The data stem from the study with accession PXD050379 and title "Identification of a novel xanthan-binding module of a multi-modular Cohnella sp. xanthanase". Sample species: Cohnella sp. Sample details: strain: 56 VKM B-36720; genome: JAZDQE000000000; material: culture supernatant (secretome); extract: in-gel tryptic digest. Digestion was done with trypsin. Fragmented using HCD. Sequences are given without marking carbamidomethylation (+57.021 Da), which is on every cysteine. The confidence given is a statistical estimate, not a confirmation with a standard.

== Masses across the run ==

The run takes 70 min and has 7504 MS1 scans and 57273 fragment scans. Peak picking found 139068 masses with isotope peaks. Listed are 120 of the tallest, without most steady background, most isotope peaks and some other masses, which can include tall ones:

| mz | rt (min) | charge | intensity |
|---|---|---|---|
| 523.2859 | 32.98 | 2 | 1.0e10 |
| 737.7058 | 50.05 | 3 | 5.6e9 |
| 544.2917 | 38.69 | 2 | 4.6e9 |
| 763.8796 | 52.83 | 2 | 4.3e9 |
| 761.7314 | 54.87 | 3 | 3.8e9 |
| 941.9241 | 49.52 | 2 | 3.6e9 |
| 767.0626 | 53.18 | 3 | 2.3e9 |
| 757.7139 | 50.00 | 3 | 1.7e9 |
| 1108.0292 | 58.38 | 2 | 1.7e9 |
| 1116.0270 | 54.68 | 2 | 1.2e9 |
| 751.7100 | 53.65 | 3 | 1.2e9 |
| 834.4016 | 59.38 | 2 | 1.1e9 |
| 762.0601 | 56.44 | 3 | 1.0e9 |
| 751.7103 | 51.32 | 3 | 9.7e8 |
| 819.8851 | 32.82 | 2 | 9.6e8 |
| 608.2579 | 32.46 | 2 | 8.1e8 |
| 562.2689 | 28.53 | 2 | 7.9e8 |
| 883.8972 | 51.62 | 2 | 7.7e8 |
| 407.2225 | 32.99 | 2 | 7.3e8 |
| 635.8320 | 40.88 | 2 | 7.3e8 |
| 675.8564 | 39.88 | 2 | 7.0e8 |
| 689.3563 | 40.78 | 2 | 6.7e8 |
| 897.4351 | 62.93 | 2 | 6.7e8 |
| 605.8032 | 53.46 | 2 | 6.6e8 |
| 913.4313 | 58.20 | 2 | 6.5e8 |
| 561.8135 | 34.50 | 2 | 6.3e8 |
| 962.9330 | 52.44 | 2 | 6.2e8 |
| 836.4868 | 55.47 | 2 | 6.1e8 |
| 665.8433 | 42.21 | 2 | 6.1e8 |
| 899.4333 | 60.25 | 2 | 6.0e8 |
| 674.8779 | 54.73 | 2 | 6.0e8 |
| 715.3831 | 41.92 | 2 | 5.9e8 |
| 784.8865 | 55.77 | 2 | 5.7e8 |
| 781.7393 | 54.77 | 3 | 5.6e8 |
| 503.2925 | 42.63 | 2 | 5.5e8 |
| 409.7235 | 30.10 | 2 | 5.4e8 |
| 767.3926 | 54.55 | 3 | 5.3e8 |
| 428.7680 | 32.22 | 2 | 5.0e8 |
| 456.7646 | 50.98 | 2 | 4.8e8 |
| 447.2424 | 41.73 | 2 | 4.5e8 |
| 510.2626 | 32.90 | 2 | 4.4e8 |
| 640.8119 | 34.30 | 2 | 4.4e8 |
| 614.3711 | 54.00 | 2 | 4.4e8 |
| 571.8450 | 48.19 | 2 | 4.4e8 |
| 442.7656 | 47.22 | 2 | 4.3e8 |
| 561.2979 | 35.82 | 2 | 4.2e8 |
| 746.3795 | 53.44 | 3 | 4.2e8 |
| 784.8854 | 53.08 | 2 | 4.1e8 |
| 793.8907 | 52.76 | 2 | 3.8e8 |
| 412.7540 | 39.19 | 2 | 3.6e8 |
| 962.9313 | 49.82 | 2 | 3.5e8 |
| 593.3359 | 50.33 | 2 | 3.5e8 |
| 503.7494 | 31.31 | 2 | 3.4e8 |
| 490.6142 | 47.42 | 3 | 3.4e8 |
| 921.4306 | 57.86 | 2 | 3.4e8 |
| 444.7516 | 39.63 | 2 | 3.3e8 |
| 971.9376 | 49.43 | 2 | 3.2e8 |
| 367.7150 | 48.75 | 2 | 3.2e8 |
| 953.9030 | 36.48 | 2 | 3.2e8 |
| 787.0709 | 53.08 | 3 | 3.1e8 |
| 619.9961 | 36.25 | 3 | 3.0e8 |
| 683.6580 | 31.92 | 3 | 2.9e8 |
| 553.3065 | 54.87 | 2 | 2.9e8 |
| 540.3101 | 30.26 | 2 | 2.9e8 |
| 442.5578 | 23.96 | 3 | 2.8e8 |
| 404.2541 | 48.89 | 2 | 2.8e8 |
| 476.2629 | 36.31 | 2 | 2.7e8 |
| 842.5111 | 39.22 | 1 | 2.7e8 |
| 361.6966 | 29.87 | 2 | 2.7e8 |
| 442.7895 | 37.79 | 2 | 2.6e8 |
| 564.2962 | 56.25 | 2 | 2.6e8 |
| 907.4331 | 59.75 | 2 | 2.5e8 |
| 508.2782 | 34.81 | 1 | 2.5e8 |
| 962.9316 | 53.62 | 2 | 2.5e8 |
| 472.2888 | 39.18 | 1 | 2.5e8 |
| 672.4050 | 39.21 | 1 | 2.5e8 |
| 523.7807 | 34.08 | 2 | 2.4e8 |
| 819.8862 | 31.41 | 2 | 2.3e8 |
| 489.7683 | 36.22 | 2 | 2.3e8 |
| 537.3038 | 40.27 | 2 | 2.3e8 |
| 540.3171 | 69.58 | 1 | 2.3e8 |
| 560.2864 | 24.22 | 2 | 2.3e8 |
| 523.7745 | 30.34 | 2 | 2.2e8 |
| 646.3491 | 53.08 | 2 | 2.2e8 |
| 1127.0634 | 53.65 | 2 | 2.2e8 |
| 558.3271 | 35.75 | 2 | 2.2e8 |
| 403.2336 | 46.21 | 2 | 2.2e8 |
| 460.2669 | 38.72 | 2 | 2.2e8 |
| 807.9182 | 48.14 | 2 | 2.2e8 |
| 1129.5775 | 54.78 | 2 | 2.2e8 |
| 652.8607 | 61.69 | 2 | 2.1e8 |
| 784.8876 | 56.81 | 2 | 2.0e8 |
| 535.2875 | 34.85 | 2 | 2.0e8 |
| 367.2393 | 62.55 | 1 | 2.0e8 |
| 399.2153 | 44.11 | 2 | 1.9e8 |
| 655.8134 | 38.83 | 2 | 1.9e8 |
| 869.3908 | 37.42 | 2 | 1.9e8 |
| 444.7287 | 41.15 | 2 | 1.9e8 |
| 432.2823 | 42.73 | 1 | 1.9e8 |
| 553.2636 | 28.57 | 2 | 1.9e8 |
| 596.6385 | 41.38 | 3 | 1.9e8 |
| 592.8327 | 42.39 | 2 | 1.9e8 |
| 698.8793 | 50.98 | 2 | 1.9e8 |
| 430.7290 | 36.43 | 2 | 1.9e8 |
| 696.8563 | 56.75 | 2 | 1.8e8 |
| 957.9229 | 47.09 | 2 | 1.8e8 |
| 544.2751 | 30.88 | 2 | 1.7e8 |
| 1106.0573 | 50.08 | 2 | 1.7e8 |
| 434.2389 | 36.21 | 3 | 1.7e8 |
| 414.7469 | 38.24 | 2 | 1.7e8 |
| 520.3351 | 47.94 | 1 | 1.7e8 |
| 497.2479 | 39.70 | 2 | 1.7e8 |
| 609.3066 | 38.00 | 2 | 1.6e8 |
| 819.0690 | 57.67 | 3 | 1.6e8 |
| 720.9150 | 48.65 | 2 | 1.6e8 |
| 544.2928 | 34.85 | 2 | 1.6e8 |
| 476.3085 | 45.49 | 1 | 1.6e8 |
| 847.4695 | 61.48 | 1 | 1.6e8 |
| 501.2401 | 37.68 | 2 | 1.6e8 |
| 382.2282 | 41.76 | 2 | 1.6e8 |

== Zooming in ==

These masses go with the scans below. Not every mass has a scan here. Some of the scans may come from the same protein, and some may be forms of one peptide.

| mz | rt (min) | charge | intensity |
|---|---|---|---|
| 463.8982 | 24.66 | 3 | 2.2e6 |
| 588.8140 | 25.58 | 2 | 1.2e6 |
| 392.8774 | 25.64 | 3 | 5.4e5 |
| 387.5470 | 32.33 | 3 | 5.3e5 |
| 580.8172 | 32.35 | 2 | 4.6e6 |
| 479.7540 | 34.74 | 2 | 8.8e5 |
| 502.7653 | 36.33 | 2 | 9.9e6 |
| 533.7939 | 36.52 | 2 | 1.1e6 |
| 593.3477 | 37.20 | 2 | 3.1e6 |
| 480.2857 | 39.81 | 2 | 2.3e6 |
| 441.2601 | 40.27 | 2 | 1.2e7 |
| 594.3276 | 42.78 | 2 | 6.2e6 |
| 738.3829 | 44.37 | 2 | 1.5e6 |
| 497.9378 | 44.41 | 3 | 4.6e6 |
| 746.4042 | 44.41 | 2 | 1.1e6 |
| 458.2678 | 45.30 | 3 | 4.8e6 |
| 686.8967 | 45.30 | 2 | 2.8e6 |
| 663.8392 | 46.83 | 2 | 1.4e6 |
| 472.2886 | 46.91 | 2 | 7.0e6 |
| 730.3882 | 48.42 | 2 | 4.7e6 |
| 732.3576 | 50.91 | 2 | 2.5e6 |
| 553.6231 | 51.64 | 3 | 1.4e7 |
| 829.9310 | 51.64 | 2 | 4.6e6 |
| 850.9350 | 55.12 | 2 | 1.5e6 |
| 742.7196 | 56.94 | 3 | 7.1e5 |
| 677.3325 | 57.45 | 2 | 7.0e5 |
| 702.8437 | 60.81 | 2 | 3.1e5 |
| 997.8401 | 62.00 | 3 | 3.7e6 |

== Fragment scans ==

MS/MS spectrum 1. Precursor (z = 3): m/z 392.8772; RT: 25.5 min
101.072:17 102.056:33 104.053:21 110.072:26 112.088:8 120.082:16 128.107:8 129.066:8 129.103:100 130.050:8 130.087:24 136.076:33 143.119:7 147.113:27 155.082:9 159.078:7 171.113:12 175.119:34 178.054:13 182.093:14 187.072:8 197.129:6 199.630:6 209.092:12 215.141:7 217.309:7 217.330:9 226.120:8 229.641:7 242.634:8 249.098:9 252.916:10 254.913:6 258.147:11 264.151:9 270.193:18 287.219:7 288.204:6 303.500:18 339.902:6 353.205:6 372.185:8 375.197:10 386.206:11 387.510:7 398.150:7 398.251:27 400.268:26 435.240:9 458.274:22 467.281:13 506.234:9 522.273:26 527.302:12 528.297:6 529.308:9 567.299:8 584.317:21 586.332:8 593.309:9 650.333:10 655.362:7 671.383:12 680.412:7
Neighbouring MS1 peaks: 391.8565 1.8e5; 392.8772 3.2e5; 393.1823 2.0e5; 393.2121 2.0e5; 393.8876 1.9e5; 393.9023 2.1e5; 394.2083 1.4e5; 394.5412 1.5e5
Interpreted peaks: imm Q at 101.072, imm E at 102.056, imm M at 104.053, imm R-17 at 112.088, y1 at 175.119, b3^2 at 199.630, b4^2 at 264.151, b2 at 270.193, y2 at 288.204, b3 at 398.251, y3 at 435.240, y4-64 at 458.274, y4 at 522.273, b4 at 527.302, y5-64 at 529.308, b5-17 at 567.299, b5 at 584.317, y6-64 at 586.332, y5 at 593.309, y6 at 650.333, b6 at 655.362
Ranking:
1) RIQEGASM[Oxidation]LR (confident)

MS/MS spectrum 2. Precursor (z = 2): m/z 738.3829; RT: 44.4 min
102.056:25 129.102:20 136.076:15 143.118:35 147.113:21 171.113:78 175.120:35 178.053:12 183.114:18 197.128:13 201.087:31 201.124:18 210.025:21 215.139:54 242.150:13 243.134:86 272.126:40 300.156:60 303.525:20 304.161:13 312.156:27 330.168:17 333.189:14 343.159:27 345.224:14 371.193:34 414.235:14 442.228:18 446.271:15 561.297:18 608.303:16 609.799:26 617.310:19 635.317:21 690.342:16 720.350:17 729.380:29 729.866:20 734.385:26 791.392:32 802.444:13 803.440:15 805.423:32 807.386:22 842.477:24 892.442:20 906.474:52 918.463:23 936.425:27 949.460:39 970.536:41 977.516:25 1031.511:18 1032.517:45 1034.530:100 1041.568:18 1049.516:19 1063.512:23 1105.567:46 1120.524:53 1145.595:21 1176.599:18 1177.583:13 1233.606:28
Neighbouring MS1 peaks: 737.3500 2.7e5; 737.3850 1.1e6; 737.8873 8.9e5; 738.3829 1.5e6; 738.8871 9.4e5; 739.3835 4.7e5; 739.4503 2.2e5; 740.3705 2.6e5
Interpreted peaks: imm E at 102.056, a2 at 143.118, b2 at 171.113, y1 at 175.120, int(AEA) at 272.126, b3 at 300.156, y2 at 304.161, int(AEAA) at 343.159, b4 at 371.193, a5 at 414.235, b5 at 442.228, y5-18 at 617.310, y5 at 635.317, precursor-18^2 at 729.380, precursor-17^2 at 729.866, y6 at 734.385, y7 at 805.423, y8-64 at 842.477, y8 at 906.474, y10-64 at 970.536, y9 at 977.516, y10 at 1034.530, y11-64 at 1041.568, y11 at 1105.567, y12 at 1176.599
Ranking:
1) VAEAAGATAVM[Oxidation]ALER (confident)

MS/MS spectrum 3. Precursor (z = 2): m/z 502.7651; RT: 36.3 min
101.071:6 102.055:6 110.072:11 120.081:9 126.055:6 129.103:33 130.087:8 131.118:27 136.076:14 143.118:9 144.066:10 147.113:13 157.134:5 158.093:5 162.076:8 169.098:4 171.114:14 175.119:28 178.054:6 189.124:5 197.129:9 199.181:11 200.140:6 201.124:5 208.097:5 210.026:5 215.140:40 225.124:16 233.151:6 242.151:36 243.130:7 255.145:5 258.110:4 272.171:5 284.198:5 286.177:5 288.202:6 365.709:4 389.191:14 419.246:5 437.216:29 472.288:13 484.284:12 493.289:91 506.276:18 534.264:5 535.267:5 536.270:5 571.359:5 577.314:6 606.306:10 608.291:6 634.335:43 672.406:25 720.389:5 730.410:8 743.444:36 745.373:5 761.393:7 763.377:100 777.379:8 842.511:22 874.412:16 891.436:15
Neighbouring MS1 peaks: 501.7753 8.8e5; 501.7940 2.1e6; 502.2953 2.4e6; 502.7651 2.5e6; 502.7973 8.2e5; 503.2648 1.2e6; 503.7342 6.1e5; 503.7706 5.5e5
Interpreted peaks: imm Q at 101.071, imm E at 102.055, y1-17 at 158.093, y1 at 175.119, b2-17 at 225.124, b2 at 242.151, int(EGA) at 258.110, y2 at 288.202, y3 at 419.246, y8-18^2 at 437.216, y4 at 506.276, y5 at 577.314, y6 at 634.335, y7-18 at 745.373, y7 at 763.377, y8-17 at 874.412, y8 at 891.436
Ranking:
1) IQEGASMLR (confident)

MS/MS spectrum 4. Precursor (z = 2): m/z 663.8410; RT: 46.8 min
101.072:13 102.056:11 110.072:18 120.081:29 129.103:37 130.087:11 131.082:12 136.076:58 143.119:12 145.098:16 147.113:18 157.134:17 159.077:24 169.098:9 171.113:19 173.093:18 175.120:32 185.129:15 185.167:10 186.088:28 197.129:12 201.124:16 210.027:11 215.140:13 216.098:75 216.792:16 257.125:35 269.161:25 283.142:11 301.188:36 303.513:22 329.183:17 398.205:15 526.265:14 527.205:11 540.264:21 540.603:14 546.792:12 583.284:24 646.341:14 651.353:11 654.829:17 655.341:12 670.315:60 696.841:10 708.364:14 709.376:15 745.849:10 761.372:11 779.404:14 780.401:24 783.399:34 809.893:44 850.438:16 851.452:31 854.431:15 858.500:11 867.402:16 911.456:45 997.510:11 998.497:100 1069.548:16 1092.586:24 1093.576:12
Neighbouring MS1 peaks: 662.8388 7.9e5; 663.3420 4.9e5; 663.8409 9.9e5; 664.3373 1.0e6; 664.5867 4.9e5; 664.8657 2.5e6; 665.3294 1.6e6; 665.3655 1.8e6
Interpreted peaks: imm E at 102.056, imm H at 110.072, a2 at 131.082, b2 at 159.077, int(GGA) at 186.088, b3 at 216.098, y2 at 269.161, a4 at 301.188, b4 at 329.183, y3 at 398.205, y5 at 526.265, y6 at 583.284, precursor-18^2 at 654.829, y7 at 670.315, y8 at 783.399, y9 at 854.431, y10 at 911.456, y11 at 998.497, y12-18 at 1093.576
Ranking:
1) SAGLSGAISGGAEHL (confident)

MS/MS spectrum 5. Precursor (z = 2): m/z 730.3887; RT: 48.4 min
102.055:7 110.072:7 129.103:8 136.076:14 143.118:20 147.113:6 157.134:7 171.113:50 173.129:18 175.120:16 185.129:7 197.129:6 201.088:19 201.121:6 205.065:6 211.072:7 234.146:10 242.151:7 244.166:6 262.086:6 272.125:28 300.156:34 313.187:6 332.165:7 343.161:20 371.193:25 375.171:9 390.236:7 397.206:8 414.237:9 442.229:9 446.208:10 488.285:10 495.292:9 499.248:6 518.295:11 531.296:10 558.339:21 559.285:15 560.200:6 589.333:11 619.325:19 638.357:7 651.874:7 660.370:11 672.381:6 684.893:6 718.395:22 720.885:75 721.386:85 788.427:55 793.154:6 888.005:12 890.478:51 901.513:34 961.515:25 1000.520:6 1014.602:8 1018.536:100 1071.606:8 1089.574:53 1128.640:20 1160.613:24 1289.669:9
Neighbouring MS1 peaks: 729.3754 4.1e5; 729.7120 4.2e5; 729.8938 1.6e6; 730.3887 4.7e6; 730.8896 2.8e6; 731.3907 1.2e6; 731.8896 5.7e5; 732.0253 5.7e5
Compared with scan 2, this peptide measures about 15.99 Da lighter. Recurring here: that scan's b2, b3, b4, b5 and y1. Shifted by that mass: that scan's y5 to 619.325, y6 to 718.395, y8 to 890.478, y9 to 961.515, y10 to 1018.536.
Interpreted peaks: imm E at 102.055, a2 at 143.118, int(AL-28) at 157.134, b2 at 171.113, y1 at 175.120, int(AL) at 185.129, int(AE) at 201.088, int(AEA) at 272.125, b3 at 300.156, int(AEAA) at 343.161, b4 at 371.193, a5 at 414.237, b5 at 442.229, y4 at 488.285, b6 at 499.248, y5 at 619.325, y6 at 718.395, precursor-18^2 at 721.386, y8 at 890.478, y9 at 961.515, y10-18 at 1000.520, y10 at 1018.536, y11 at 1089.574, y12 at 1160.613
Ranking:
1) VAEAAGATAVMALER (confident)

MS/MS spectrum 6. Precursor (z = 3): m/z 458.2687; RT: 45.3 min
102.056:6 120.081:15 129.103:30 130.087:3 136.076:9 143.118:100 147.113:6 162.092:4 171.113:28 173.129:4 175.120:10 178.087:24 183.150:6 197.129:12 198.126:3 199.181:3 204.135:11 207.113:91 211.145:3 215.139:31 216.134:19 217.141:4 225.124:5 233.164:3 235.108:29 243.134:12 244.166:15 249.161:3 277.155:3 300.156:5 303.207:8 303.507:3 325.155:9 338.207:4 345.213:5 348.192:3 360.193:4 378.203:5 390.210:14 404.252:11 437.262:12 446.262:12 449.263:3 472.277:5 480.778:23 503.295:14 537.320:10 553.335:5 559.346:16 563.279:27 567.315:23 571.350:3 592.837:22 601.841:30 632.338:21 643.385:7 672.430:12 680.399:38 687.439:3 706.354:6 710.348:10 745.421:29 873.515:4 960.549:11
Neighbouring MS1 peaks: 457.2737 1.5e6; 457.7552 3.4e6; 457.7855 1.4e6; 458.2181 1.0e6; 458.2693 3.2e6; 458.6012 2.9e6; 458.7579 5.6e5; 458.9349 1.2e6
Interpreted peaks: imm E at 102.056, a2 at 143.118, b2 at 171.113, y1 at 175.120, b3 at 300.156, y3 at 390.210, y7^2 at 437.262, y8^2 at 480.778, y4 at 503.295, y9^2 at 537.320, y10-18^2 at 592.837, y10^2 at 601.841, y5 at 632.338, y6 at 745.421, y7 at 873.515, y8 at 960.549
Ranking:
1) GIEISKLELSQR (confident)

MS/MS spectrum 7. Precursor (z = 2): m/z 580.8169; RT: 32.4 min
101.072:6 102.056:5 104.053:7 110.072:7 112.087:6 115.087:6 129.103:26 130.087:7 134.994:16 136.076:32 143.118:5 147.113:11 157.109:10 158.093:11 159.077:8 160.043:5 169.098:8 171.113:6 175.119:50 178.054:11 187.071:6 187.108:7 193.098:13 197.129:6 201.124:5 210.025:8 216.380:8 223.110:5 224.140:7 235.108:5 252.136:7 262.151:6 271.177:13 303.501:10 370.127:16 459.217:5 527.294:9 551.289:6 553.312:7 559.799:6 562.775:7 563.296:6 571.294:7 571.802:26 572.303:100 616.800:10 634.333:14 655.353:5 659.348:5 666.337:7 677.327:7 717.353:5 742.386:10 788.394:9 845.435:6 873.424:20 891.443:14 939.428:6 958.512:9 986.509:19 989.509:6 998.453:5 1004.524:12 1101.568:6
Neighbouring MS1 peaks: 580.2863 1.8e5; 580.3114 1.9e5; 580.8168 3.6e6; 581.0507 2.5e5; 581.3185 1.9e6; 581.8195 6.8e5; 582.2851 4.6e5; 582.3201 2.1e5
Relative to scan 1, this peptide measures about 15.99 Da lighter. Shared peaks include scan 1's b4, b6 and y1. Moved by the same mass: scan 1's y6 to 634.333.
Interpreted peaks: imm Q at 101.072, imm E at 102.056, imm M at 104.053, imm R-17 at 112.087, y1-18 at 157.109, y1-17 at 158.093, int(AS) at 159.077, y1 at 175.119, int(EG) at 187.071, y2-17 at 271.177, b4 at 527.294, precursor-17^2 at 572.303, y6 at 634.333, b6 at 655.353, b7 at 742.386, a8 at 845.435, b8 at 873.424, y8 at 891.443, a9 at 958.512, b9 at 986.509, y9 at 1004.524
Ranking:
1) RIQEGASMLR (confident)

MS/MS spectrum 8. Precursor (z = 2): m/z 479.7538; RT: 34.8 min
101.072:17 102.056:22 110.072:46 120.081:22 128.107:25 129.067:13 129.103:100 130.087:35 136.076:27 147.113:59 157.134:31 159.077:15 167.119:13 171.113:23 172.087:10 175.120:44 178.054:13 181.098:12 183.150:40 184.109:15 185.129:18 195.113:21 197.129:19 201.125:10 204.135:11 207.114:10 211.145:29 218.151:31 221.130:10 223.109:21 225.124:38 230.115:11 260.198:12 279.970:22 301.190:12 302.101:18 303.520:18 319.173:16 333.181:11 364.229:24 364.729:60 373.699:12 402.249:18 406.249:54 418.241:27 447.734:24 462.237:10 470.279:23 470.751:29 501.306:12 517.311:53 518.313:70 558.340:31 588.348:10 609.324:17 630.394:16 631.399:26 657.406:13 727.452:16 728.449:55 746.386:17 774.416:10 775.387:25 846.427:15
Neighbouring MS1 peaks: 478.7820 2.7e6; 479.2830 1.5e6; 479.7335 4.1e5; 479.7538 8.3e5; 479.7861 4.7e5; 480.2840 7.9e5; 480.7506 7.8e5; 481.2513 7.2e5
Interpreted peaks: imm E at 102.056, imm H at 110.072, a1 at 128.107, y1-18 at 129.103, y1-17 at 130.087, imm Y at 136.076, y1 at 147.113, a2 at 185.129, b2-18 at 195.113, y2-17 at 201.125, y2 at 218.151, y6^2 at 373.699, precursor-18^2 at 470.751, y5 at 609.324, y6 at 746.386
Ranking:
1) [Acetyl]-IGHYVEAK (leaning)

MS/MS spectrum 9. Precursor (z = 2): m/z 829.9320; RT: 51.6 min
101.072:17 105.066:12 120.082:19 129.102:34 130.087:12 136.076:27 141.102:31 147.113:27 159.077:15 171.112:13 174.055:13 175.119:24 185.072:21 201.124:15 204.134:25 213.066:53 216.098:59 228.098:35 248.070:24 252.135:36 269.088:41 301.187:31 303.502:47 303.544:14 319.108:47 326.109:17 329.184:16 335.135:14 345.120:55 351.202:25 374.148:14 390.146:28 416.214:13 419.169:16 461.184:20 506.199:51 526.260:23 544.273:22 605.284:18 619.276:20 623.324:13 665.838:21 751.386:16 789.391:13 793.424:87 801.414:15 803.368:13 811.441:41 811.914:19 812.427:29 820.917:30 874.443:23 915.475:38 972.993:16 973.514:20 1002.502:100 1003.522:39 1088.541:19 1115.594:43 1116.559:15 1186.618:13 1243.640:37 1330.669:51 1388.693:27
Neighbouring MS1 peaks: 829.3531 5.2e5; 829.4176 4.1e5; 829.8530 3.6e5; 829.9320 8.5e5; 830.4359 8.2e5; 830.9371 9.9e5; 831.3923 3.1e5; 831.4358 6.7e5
Against scan 4, this peptide measures about 332.18 Da heavier. Recurring here: that scan's b2, b3 and b4. Moved by the same mass: that scan's y6 to 915.475 (y9 here), y7 to 1002.502 (y10 here), y8 to 1115.594 (y11 here), y9 to 1186.618 (y12 here), y10 to 1243.640 (y13 here).
Interpreted peaks: imm F at 120.082, y1-18 at 129.102, y1-17 at 130.087, y1 at 147.113, b2 at 159.077, y2 at 204.134, b3 at 216.098, a4 at 301.187, b4 at 329.184, y3 at 351.202, b5 at 416.214, b7-18 at 526.260, b7 at 544.273, y14^2 at 665.838, b10 at 801.414, precursor-18^2 at 820.917, y9 at 915.475, y10 at 1002.502, y11 at 1115.594, y12 at 1186.618, y13 at 1243.640, y14 at 1330.669
Ranking:
1) SAGLSGAISGGAEHLFGK (confident)

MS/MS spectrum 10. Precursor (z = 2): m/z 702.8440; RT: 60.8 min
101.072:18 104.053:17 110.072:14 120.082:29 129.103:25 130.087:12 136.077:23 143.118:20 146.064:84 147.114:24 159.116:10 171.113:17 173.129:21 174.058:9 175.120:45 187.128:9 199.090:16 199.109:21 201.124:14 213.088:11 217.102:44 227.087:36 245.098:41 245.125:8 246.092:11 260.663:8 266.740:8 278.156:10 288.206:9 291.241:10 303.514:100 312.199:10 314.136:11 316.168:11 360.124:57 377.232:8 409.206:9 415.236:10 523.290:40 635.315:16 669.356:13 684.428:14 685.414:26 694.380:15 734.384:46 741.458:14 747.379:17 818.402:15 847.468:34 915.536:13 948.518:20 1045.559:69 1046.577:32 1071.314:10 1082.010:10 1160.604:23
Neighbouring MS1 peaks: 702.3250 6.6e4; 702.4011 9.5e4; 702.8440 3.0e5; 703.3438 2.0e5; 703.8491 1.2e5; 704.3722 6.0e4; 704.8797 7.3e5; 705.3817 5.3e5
Interpreted peaks: imm M at 104.053, y1-18 at 129.103, y1-17 at 130.087, a1 at 146.064, y1 at 147.114, int(PT-28) at 171.113, b1 at 174.058, int(PT) at 199.109, int(DP) at 213.088, a2 at 217.102, b2-18 at 227.087, b2 at 245.098, y2 at 278.156, int(DPT) at 314.136, b3 at 360.124, y3 at 377.232, y7-18^2 at 415.236, y9^2 at 523.290, y5 at 635.315, int(PTIVEE) at 669.356, y6 at 734.384, y7 at 847.468, y8 at 948.518, y9 at 1045.559, y10 at 1160.604
Ranking:
1) [Acetyl]-MADPTIVEEVMK (fairly confident)

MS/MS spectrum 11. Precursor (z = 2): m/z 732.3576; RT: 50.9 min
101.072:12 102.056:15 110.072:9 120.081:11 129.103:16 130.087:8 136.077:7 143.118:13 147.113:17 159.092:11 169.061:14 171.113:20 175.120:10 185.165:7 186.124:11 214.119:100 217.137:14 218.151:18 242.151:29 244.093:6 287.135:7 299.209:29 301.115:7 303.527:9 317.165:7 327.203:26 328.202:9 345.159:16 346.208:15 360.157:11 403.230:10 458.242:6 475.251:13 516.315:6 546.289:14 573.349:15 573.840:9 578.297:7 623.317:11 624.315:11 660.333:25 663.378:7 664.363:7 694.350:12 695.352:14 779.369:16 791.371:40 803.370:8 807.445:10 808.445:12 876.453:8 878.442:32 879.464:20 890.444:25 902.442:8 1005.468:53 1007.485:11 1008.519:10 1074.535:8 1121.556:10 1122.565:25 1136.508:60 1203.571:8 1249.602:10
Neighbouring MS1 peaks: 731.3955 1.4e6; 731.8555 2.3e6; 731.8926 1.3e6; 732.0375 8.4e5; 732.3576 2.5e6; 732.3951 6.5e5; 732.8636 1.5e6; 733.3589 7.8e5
Interpreted peaks: imm Q at 101.072, imm E at 102.056, y1-18 at 129.103, y1-17 at 130.087, y1 at 147.113, a3 at 186.124, b3 at 214.119, y2 at 218.151, a4 at 299.209, b4 at 327.203, int(VMN) at 345.159, y3 at 346.208, int(IMD) at 360.157, b5 at 458.242, y4 at 475.251, y5 at 546.289, y6 at 660.333, y7 at 791.371, b8 at 803.370, y8 at 890.444, y9 at 1005.468, y10 at 1136.508, y11 at 1249.602
Ranking:
1) GGVIMDVMNAEQAK selected as M+1 (confident)

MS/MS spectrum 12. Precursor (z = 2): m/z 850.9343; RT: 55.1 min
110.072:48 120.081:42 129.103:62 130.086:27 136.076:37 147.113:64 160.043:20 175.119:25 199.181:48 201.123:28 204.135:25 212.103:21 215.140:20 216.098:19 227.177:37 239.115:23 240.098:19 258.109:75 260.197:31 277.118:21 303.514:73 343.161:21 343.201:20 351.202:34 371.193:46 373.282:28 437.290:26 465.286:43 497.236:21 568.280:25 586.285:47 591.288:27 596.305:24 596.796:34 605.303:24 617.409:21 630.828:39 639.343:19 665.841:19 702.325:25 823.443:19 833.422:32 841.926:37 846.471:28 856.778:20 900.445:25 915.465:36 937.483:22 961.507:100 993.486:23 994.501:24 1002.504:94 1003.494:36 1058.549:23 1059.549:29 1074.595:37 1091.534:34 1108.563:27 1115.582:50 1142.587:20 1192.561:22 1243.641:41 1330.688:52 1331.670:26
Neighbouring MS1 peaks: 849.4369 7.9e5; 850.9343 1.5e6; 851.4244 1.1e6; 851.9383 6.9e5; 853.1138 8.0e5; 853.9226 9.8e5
Relative to scan 9, this peptide measures about 42.00 Da heavier. Shared peaks include that scan's y2, y3, y9, y10, y11, y13, y14 and y14^2. Moved by the same mass: scan 9's b3 to 258.109, b4 to 371.193, b7 to 586.285.
Interpreted peaks: imm H at 110.072, imm F at 120.081, y1-18 at 129.103, y1-17 at 130.086, y1 at 147.113, y2 at 204.135, int(SGA) at 216.098, b3-18 at 240.098, b3 at 258.109, a4 at 343.201, y3 at 351.202, b4 at 371.193, b6-18 at 497.236, b7-18 at 568.280, b7 at 586.285, y14^2 at 665.841, precursor-18^2 at 841.926, b11 at 900.445, y9 at 915.465, y10 at 1002.504, y11 at 1115.582, y13 at 1243.641, y14 at 1330.688
Ranking:
1) [Acetyl]-SAGLSGAISGGAEHLFGK (leaning)

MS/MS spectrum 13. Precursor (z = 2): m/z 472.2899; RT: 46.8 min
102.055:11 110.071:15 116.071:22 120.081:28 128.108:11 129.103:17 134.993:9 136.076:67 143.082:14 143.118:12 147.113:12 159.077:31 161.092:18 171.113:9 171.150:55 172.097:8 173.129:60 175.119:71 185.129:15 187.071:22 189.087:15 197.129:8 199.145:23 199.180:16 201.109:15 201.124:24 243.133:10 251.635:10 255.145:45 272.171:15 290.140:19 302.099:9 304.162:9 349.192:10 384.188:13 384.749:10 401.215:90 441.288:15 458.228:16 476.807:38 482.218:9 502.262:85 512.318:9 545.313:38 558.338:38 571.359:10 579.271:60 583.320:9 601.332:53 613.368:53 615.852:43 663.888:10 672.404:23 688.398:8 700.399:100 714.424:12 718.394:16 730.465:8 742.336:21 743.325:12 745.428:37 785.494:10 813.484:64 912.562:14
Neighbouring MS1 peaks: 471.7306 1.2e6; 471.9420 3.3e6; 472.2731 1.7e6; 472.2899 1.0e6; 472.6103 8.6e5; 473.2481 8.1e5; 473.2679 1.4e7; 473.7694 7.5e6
Interpreted peaks: y1-18 at 129.103, y1 at 147.113, a2 at 171.150, b2 at 199.145, y2-17 at 201.124, y3 at 349.192, y5 at 545.313, y7 at 745.428
Ranking:
1) VVSIPVMAK (fairly confident)
Apparently also in the isolation window: STLRLEIVTPER/3 at m/z 471.94, with y1 at 175.119, b2 at 189.087, y2 at 304.162, y3 at 401.215, y4 at 502.262, b5 at 571.359, y5 at 601.332, b6 at 700.399, b7 at 813.484

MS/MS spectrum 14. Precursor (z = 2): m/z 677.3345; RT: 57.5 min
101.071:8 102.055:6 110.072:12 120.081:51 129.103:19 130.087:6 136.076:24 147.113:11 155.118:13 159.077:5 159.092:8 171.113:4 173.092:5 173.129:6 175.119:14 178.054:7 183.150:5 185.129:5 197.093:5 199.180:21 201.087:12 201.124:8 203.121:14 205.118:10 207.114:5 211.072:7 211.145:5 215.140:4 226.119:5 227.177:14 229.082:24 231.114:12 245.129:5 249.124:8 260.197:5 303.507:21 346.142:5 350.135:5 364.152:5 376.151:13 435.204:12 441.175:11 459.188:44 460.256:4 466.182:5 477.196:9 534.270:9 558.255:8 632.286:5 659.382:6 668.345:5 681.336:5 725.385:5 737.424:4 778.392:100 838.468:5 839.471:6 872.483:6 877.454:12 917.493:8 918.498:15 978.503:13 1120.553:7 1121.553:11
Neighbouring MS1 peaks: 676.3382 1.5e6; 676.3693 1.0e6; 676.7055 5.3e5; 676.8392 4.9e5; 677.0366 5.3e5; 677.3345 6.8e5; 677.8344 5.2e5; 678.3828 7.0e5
Interpreted peaks: imm F at 120.081, y1-18 at 129.103, y1-17 at 130.087, y1 at 147.113, a2 at 201.087, y2-17 at 201.124, b2-18 at 211.072, b2 at 229.082, int(FT-18) at 231.114, int(PF) at 245.129, int(FT) at 249.124, int(DFT-18) at 346.142, int(DFT) at 364.152, b3 at 376.151, y4 at 435.204, b4-18 at 459.188, b4 at 477.196, y5 at 534.270, b5-18 at 558.255, int(PFVCGA) at 632.286, y6 at 681.336, y7 at 778.392, y8 at 877.454, y9 at 978.503
Ranking:
1) [Acetyl]-ADFTVPFVCGAK (fairly confident)

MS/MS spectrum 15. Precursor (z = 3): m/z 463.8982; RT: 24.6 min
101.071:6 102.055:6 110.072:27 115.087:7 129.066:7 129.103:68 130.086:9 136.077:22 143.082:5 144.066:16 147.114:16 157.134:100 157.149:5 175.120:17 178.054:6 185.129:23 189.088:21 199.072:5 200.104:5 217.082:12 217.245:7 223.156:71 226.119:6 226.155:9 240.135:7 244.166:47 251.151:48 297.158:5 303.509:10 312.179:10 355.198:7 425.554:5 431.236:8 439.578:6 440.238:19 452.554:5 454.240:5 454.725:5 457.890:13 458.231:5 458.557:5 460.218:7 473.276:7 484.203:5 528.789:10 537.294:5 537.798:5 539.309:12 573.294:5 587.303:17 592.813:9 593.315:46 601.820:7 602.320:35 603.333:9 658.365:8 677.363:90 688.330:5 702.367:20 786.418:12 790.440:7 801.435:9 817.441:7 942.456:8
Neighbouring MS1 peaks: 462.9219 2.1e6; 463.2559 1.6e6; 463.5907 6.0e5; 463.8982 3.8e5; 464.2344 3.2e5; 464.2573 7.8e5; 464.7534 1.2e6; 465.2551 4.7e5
Interpreted peaks: imm Q at 101.071, imm E at 102.055, imm H at 110.072, imm Y at 136.077, y1 at 175.120, a2 at 189.088, b2-18 at 199.072, b2 at 217.082, y2 at 312.179, y10^3 at 425.554, y3 at 440.238, precursor-18^3 at 457.890, y4 at 539.309, y9^2 at 587.303, y5 at 702.367, y6 at 801.435
Ranking:
1) DTDEKVYVQHR (confident)

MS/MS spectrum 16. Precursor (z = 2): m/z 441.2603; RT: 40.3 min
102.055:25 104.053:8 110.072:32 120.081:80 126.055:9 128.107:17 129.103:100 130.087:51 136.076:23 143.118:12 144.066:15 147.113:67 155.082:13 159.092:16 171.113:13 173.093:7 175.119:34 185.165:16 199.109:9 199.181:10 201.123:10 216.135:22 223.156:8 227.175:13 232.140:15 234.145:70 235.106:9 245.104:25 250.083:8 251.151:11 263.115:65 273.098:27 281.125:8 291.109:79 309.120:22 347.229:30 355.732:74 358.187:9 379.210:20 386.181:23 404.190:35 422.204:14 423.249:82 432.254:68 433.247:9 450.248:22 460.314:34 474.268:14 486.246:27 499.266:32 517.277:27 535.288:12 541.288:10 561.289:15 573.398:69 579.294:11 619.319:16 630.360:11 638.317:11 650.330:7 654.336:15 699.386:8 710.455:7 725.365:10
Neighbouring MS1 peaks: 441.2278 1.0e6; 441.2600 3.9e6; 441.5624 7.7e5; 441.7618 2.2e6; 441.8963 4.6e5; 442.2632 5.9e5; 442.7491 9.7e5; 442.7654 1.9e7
Interpreted peaks: no ion series assigned
Ranking: unidentified

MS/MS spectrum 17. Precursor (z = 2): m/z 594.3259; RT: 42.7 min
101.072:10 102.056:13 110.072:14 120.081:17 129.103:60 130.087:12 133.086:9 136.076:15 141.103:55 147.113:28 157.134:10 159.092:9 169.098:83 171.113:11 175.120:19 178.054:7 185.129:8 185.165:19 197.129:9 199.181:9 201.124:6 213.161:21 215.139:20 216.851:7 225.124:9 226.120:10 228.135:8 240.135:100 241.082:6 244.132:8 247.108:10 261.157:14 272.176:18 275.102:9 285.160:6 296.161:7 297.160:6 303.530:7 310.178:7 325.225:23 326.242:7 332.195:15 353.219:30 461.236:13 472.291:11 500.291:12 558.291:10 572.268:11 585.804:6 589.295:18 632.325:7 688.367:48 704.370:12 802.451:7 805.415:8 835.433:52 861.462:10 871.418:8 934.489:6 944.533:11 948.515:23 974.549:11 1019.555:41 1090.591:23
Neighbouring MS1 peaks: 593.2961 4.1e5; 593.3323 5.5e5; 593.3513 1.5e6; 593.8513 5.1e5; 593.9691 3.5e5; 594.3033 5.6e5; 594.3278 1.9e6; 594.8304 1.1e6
Interpreted peaks: imm Q at 101.072, imm E at 102.056, imm F at 120.081, y1-18 at 129.103, y1-17 at 130.087, a2 at 141.103, y1 at 147.113, int(AL-28) at 157.134, b2 at 169.098, int(AL) at 185.129, int(VQ) at 228.135, b3 at 240.135, y2-17 at 244.132, y2 at 261.157, a4 at 325.225, y3 at 332.195, b4 at 353.219, y4 at 461.236, a5 at 472.291, b5 at 500.291, y5-17 at 572.268, y5 at 589.295, y6 at 688.367, y7 at 835.433, y8 at 948.515, y9 at 1019.555, y10 at 1090.591
Ranking:
1) PAALFVQEANK (confident)

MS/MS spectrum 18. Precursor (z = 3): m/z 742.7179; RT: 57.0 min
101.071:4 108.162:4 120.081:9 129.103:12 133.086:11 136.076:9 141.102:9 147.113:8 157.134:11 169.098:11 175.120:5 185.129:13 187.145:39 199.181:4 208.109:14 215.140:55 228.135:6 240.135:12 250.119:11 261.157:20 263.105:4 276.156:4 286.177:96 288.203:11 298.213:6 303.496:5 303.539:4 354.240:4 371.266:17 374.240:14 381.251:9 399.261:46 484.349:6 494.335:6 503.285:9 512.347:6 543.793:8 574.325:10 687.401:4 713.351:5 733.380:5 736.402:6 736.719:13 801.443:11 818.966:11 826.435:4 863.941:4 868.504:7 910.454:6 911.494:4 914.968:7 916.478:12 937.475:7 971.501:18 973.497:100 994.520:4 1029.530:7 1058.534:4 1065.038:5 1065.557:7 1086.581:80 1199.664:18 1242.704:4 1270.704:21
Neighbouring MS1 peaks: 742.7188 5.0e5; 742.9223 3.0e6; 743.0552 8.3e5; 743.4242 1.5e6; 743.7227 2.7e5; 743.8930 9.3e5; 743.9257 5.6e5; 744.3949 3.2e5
Relative to scan 17, the neutral mass is about 1038.49 Da heavier. Recurring here: that scan's b2, b3 and y1.
Interpreted peaks: imm Q at 101.071, imm F at 120.081, y1-18 at 129.103, a2 at 141.102, y1 at 147.113, b2 at 169.098, b3 at 240.135, y2 at 276.156, precursor-18^3 at 736.719, y15^2 at 863.941, y8 at 910.454, y16^2 at 937.475, y18^2 at 1029.530
Ranking:
1) PAALFVQEANKFSSDVFVEK (leaning)

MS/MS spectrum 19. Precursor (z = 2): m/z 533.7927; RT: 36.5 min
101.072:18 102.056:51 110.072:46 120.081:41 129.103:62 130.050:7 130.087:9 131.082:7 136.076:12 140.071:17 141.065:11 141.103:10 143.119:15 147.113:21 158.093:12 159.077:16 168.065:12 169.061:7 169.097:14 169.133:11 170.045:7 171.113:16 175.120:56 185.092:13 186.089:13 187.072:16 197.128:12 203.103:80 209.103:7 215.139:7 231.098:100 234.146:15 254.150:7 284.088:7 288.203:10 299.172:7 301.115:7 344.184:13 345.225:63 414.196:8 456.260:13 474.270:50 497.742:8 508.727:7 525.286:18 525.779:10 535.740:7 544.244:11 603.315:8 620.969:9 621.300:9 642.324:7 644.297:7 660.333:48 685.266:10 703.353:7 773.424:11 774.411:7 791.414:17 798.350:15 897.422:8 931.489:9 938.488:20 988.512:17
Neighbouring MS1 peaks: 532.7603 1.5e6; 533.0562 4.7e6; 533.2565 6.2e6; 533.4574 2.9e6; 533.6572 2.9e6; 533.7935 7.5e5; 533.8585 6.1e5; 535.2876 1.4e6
Interpreted peaks: imm E at 102.056, imm F at 120.081, y1-18 at 129.103, y1-17 at 130.087, y1 at 147.113, y4-17^2 at 215.139, y2 at 234.146, precursor-17^2 at 525.286, b5 at 621.300, y7 at 791.414, y8 at 938.488
Ranking:
1) KFDTEVLSK (leaning)

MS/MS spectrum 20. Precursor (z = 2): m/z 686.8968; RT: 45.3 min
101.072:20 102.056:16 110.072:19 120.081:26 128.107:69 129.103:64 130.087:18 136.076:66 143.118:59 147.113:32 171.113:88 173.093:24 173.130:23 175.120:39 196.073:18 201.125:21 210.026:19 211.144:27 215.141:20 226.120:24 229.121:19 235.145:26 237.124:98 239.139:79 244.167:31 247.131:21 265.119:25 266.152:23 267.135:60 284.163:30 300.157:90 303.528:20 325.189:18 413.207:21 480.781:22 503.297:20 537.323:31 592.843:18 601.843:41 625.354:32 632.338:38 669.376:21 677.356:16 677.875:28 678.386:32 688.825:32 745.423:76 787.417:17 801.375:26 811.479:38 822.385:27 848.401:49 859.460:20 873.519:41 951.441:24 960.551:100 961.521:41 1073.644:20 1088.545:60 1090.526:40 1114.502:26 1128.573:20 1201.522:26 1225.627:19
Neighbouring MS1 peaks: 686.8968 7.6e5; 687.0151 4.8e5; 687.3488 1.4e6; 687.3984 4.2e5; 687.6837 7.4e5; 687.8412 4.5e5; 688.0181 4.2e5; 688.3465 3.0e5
The same neutral mass as scan 6, at another charge and at about the same time. Shared peaks include scan 6's y4, y5, y6, y7, y8, y8^2, y9^2 and y10^2.
Interpreted peaks: imm Q at 101.072, imm E at 102.056, a2 at 143.118, b2 at 171.113, y1 at 175.120, b3 at 300.157, y8^2 at 480.781, y4 at 503.297, y9^2 at 537.323, y10-18^2 at 592.843, y10^2 at 601.843, y5 at 632.338, precursor-17^2 at 678.386, y6 at 745.423, y7 at 873.519, y8 at 960.551, y9 at 1073.644
Ranking:
1) GIEISKLELSQR (confident)

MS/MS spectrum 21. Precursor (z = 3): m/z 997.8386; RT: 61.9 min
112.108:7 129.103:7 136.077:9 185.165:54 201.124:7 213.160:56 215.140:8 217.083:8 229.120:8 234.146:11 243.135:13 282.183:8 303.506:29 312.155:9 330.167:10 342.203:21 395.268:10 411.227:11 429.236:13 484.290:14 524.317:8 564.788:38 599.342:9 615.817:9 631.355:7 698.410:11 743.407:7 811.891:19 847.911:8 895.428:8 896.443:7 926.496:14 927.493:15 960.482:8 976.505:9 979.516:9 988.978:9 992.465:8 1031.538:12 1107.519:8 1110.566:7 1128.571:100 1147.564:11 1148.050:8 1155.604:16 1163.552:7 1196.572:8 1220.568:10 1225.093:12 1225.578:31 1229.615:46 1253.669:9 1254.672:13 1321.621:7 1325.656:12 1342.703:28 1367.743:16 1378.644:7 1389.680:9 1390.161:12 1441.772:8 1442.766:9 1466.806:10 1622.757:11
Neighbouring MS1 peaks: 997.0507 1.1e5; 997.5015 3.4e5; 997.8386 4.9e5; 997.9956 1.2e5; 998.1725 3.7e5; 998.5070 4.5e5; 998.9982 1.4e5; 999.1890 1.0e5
Interpreted peaks: y1-18 at 129.103, imm Y at 136.077, a2 at 185.165, int(SL) at 201.124, b2 at 213.160, int(LT) at 215.140, int(ES) at 217.083, int(ID) at 229.120, y2 at 234.146, int(LE) at 243.135, int(LES-18) at 312.155, int(LES) at 330.167, b3 at 342.203, b4-18 at 411.227, b4 at 429.236, y4 at 484.290, y10^2 at 564.788, b6 at 599.342, y5 at 631.355, b7 at 698.410, y8 at 960.482, b9 at 976.505, y10-18 at 1110.566, y10 at 1128.571, y22^2 at 1225.093, y11 at 1229.615, y12 at 1342.703, y25^2 at 1389.680, y13 at 1441.772, y13+i at 1442.766
Ranking:
1) VLESLGVDYIDESEVLTPADDVFHISK selected as M+1 (confident)

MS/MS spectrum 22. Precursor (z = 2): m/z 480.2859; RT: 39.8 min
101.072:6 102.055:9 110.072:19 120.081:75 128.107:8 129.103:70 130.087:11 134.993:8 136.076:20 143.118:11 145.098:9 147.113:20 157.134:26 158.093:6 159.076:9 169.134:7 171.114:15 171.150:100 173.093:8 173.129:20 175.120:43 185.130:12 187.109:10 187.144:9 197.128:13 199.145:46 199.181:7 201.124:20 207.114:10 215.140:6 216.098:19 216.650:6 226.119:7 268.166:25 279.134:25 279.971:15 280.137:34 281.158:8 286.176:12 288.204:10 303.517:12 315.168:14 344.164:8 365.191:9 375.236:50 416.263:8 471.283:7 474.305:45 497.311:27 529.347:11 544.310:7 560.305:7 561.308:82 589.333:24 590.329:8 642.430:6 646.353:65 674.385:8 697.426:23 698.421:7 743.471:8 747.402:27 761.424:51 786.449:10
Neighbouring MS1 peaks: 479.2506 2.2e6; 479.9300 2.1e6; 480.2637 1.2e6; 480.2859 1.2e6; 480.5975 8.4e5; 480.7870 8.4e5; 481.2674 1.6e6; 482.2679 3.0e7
Relative to scan 13, this peptide measures about 15.99 Da heavier. Shared peaks include that scan's b2 and y1. Shifted by that mass: scan 13's y5 to 561.308, y7 to 761.424.
Interpreted peaks: y1-18 at 129.103, y1-17 at 130.087, y1 at 147.113, a2 at 171.150, b2 at 199.145, y2-17 at 201.124, b3-18 at 268.166, y5^2 at 281.158, b3 at 286.176, int(PVM[Oxidation]) at 344.164, precursor-18^2 at 471.283, y5-64 at 497.311, y5 at 561.308, y7-64 at 697.426, y7 at 761.424
Ranking:
1) VVSIPVM[Oxidation]AK (confident)

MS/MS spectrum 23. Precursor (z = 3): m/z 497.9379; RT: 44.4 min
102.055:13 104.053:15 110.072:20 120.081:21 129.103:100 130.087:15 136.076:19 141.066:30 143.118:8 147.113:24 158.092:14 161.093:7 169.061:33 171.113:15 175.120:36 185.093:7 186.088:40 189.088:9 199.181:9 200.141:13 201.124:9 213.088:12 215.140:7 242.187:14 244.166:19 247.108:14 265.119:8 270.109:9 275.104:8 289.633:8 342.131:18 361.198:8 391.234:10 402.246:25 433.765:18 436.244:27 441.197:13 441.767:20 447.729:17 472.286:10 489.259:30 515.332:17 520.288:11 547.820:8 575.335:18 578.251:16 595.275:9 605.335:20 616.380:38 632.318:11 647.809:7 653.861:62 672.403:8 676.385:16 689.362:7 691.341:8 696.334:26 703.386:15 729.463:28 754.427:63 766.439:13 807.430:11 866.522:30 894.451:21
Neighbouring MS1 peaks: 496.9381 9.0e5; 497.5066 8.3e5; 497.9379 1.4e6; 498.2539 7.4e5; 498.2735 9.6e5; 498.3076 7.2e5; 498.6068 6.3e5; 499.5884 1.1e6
Interpreted peaks: imm E at 102.055, imm H at 110.072, a2 at 158.092, b2-17 at 169.061, y1 at 175.120, b2 at 186.088, int(PDE) at 342.131, y4 at 402.246, y8^2 at 433.765, y12^3 at 436.244, int(PDEV) at 441.197, y5 at 515.332, y10^2 at 547.820, y11^2 at 605.335, y6 at 616.380, y12^2 at 653.861, int(PDEVHL) at 691.341, y7 at 729.463, y8 at 866.522
Ranking:
1) ANPDEVHLTIGAVR (confident)

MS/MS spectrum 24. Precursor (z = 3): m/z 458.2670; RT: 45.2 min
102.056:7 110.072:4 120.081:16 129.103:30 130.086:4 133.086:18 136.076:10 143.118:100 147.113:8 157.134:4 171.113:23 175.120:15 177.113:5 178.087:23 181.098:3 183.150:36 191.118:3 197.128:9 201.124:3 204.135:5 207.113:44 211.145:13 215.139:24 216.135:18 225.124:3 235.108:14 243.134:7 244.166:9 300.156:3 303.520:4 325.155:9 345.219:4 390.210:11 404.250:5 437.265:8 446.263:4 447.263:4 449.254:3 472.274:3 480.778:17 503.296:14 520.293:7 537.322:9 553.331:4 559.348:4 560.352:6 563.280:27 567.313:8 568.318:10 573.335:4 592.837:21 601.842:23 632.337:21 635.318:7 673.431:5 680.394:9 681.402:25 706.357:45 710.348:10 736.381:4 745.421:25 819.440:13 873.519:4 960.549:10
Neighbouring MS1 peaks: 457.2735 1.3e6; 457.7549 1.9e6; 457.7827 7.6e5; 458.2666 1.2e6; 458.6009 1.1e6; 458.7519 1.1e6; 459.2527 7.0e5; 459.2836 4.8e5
Same neutral mass as scan 20, at another charge and at about the same time. The peaks in common include that scan's y4, y5, y6, y7, y8, y8^2, y9^2 and y10^2.
Interpreted peaks: imm E at 102.056, a2 at 143.118, b2 at 171.113, y1 at 175.120, b3 at 300.156, y3 at 390.210, y7^2 at 437.265, y8^2 at 480.778, y4 at 503.296, y9^2 at 537.322, y10-18^2 at 592.837, y10^2 at 601.842, y5 at 632.337, y6 at 745.421, y7 at 873.519, y8 at 960.549
Ranking:
1) GIEISKLELSQR (confident)

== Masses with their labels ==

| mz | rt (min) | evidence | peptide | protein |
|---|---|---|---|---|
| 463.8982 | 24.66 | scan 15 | DTDEKVYVQHR | Assimilatory sulfite reductase (NADPH) flavoprotein subunit (A0ABT6TJ10) |
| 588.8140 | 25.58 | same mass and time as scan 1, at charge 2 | RIQEGASM[Oxidation]LR | pdxS |
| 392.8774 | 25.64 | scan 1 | RIQEGASM[Oxidation]LR | pdxS |
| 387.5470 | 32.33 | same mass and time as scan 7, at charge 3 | RIQEGASMLR | pdxS |
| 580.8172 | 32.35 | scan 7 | RIQEGASMLR | pdxS |
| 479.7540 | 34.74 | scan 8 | [Acetyl]-IGHYVEAK (uncertain) | pdxS, if the peptide is right |
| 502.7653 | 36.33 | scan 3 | IQEGASMLR | pdxS |
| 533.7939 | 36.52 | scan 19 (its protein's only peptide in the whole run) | KFDTEVLSK (uncertain) | Extracellular solute-binding protein (A0ABT6TCV5), if the peptide is right (rests on one peptide) |
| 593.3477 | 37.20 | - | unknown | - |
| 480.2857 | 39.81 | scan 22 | VVSIPVM[Oxidation]AK | pdxS |
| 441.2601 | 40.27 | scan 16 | unknown | - |
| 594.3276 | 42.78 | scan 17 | PAALFVQEANK | Phosphocarrier protein HPr (A0ABT6TPN5) |
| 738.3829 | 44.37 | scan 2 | VAEAAGATAVM[Oxidation]ALER | pdxS |
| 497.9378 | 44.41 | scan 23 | ANPDEVHLTIGAVR | Assimilatory sulfite reductase (NADPH) flavoprotein subunit (A0ABT6TJ10) |
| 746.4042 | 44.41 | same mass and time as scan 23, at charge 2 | ANPDEVHLTIGAVR | Assimilatory sulfite reductase (NADPH) flavoprotein subunit (A0ABT6TJ10) |
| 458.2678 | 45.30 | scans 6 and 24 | GIEISKLELSQR | pdxS |
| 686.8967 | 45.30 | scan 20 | GIEISKLELSQR | pdxS |
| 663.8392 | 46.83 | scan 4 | SAGLSGAISGGAEHL | Protein-export membrane protein SecG (A0A3D9I6R2) |
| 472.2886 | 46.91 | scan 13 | VVSIPVMAK | pdxS |
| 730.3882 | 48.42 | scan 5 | VAEAAGATAVMALER | pdxS |
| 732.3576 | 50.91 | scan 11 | GGVIMDVMNAEQAK selected as M+1 | pdxS |
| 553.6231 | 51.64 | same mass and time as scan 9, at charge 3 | SAGLSGAISGGAEHLFGK | Protein-export membrane protein SecG (A0A3D9I6R2) |
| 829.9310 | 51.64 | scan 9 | SAGLSGAISGGAEHLFGK | Protein-export membrane protein SecG (A0A3D9I6R2) |
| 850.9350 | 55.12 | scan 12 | [Acetyl]-SAGLSGAISGGAEHLFGK (uncertain) | Protein-export membrane protein SecG (A0A3D9I6R2), if the peptide is right |
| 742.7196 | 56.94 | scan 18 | PAALFVQEANKFSSDVFVEK (uncertain) | Phosphocarrier protein HPr (A0ABT6TPN5), if the peptide is right |
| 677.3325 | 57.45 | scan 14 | [Acetyl]-ADFTVPFVCGAK | pdxS |
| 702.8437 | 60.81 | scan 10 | [Acetyl]-MADPTIVEEVMK | pdxS |
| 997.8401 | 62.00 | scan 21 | VLESLGVDYIDESEVLTPADDVFHISK selected as M+1 | pdxS |

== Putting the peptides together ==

- Scans 1, 2, 3, 5, 6, 7, 10, 11, 13, 14, 20, 21, 22 and 24: 9 peptides of Pyridoxal 5'-phosphate synthase subunit PdxS (pdxS, A0ABT6TR61, Cohnella hashimotonis). These scans cover residues 18-46, 60-80, 91-129, 137-146 and 276-287 of its 293 residues. Scan 8 may belong here too.
- Scans 4 and 9: 2 peptides of Protein-export membrane protein SecG (DFP98_13612, A0A3D9I6R2, Cohnella phaseoli). These scans cover residues 27-44 of its 78 residues. Scan 12 may belong here too.
- Scans 15 and 23: 2 peptides of Assimilatory sulfite reductase (NADPH) flavoprotein subunit (KB449_13265, A0ABT6TJ10, Cohnella hashimotonis). These scans cover residues 411-424 and 536-546 of its 614 residues.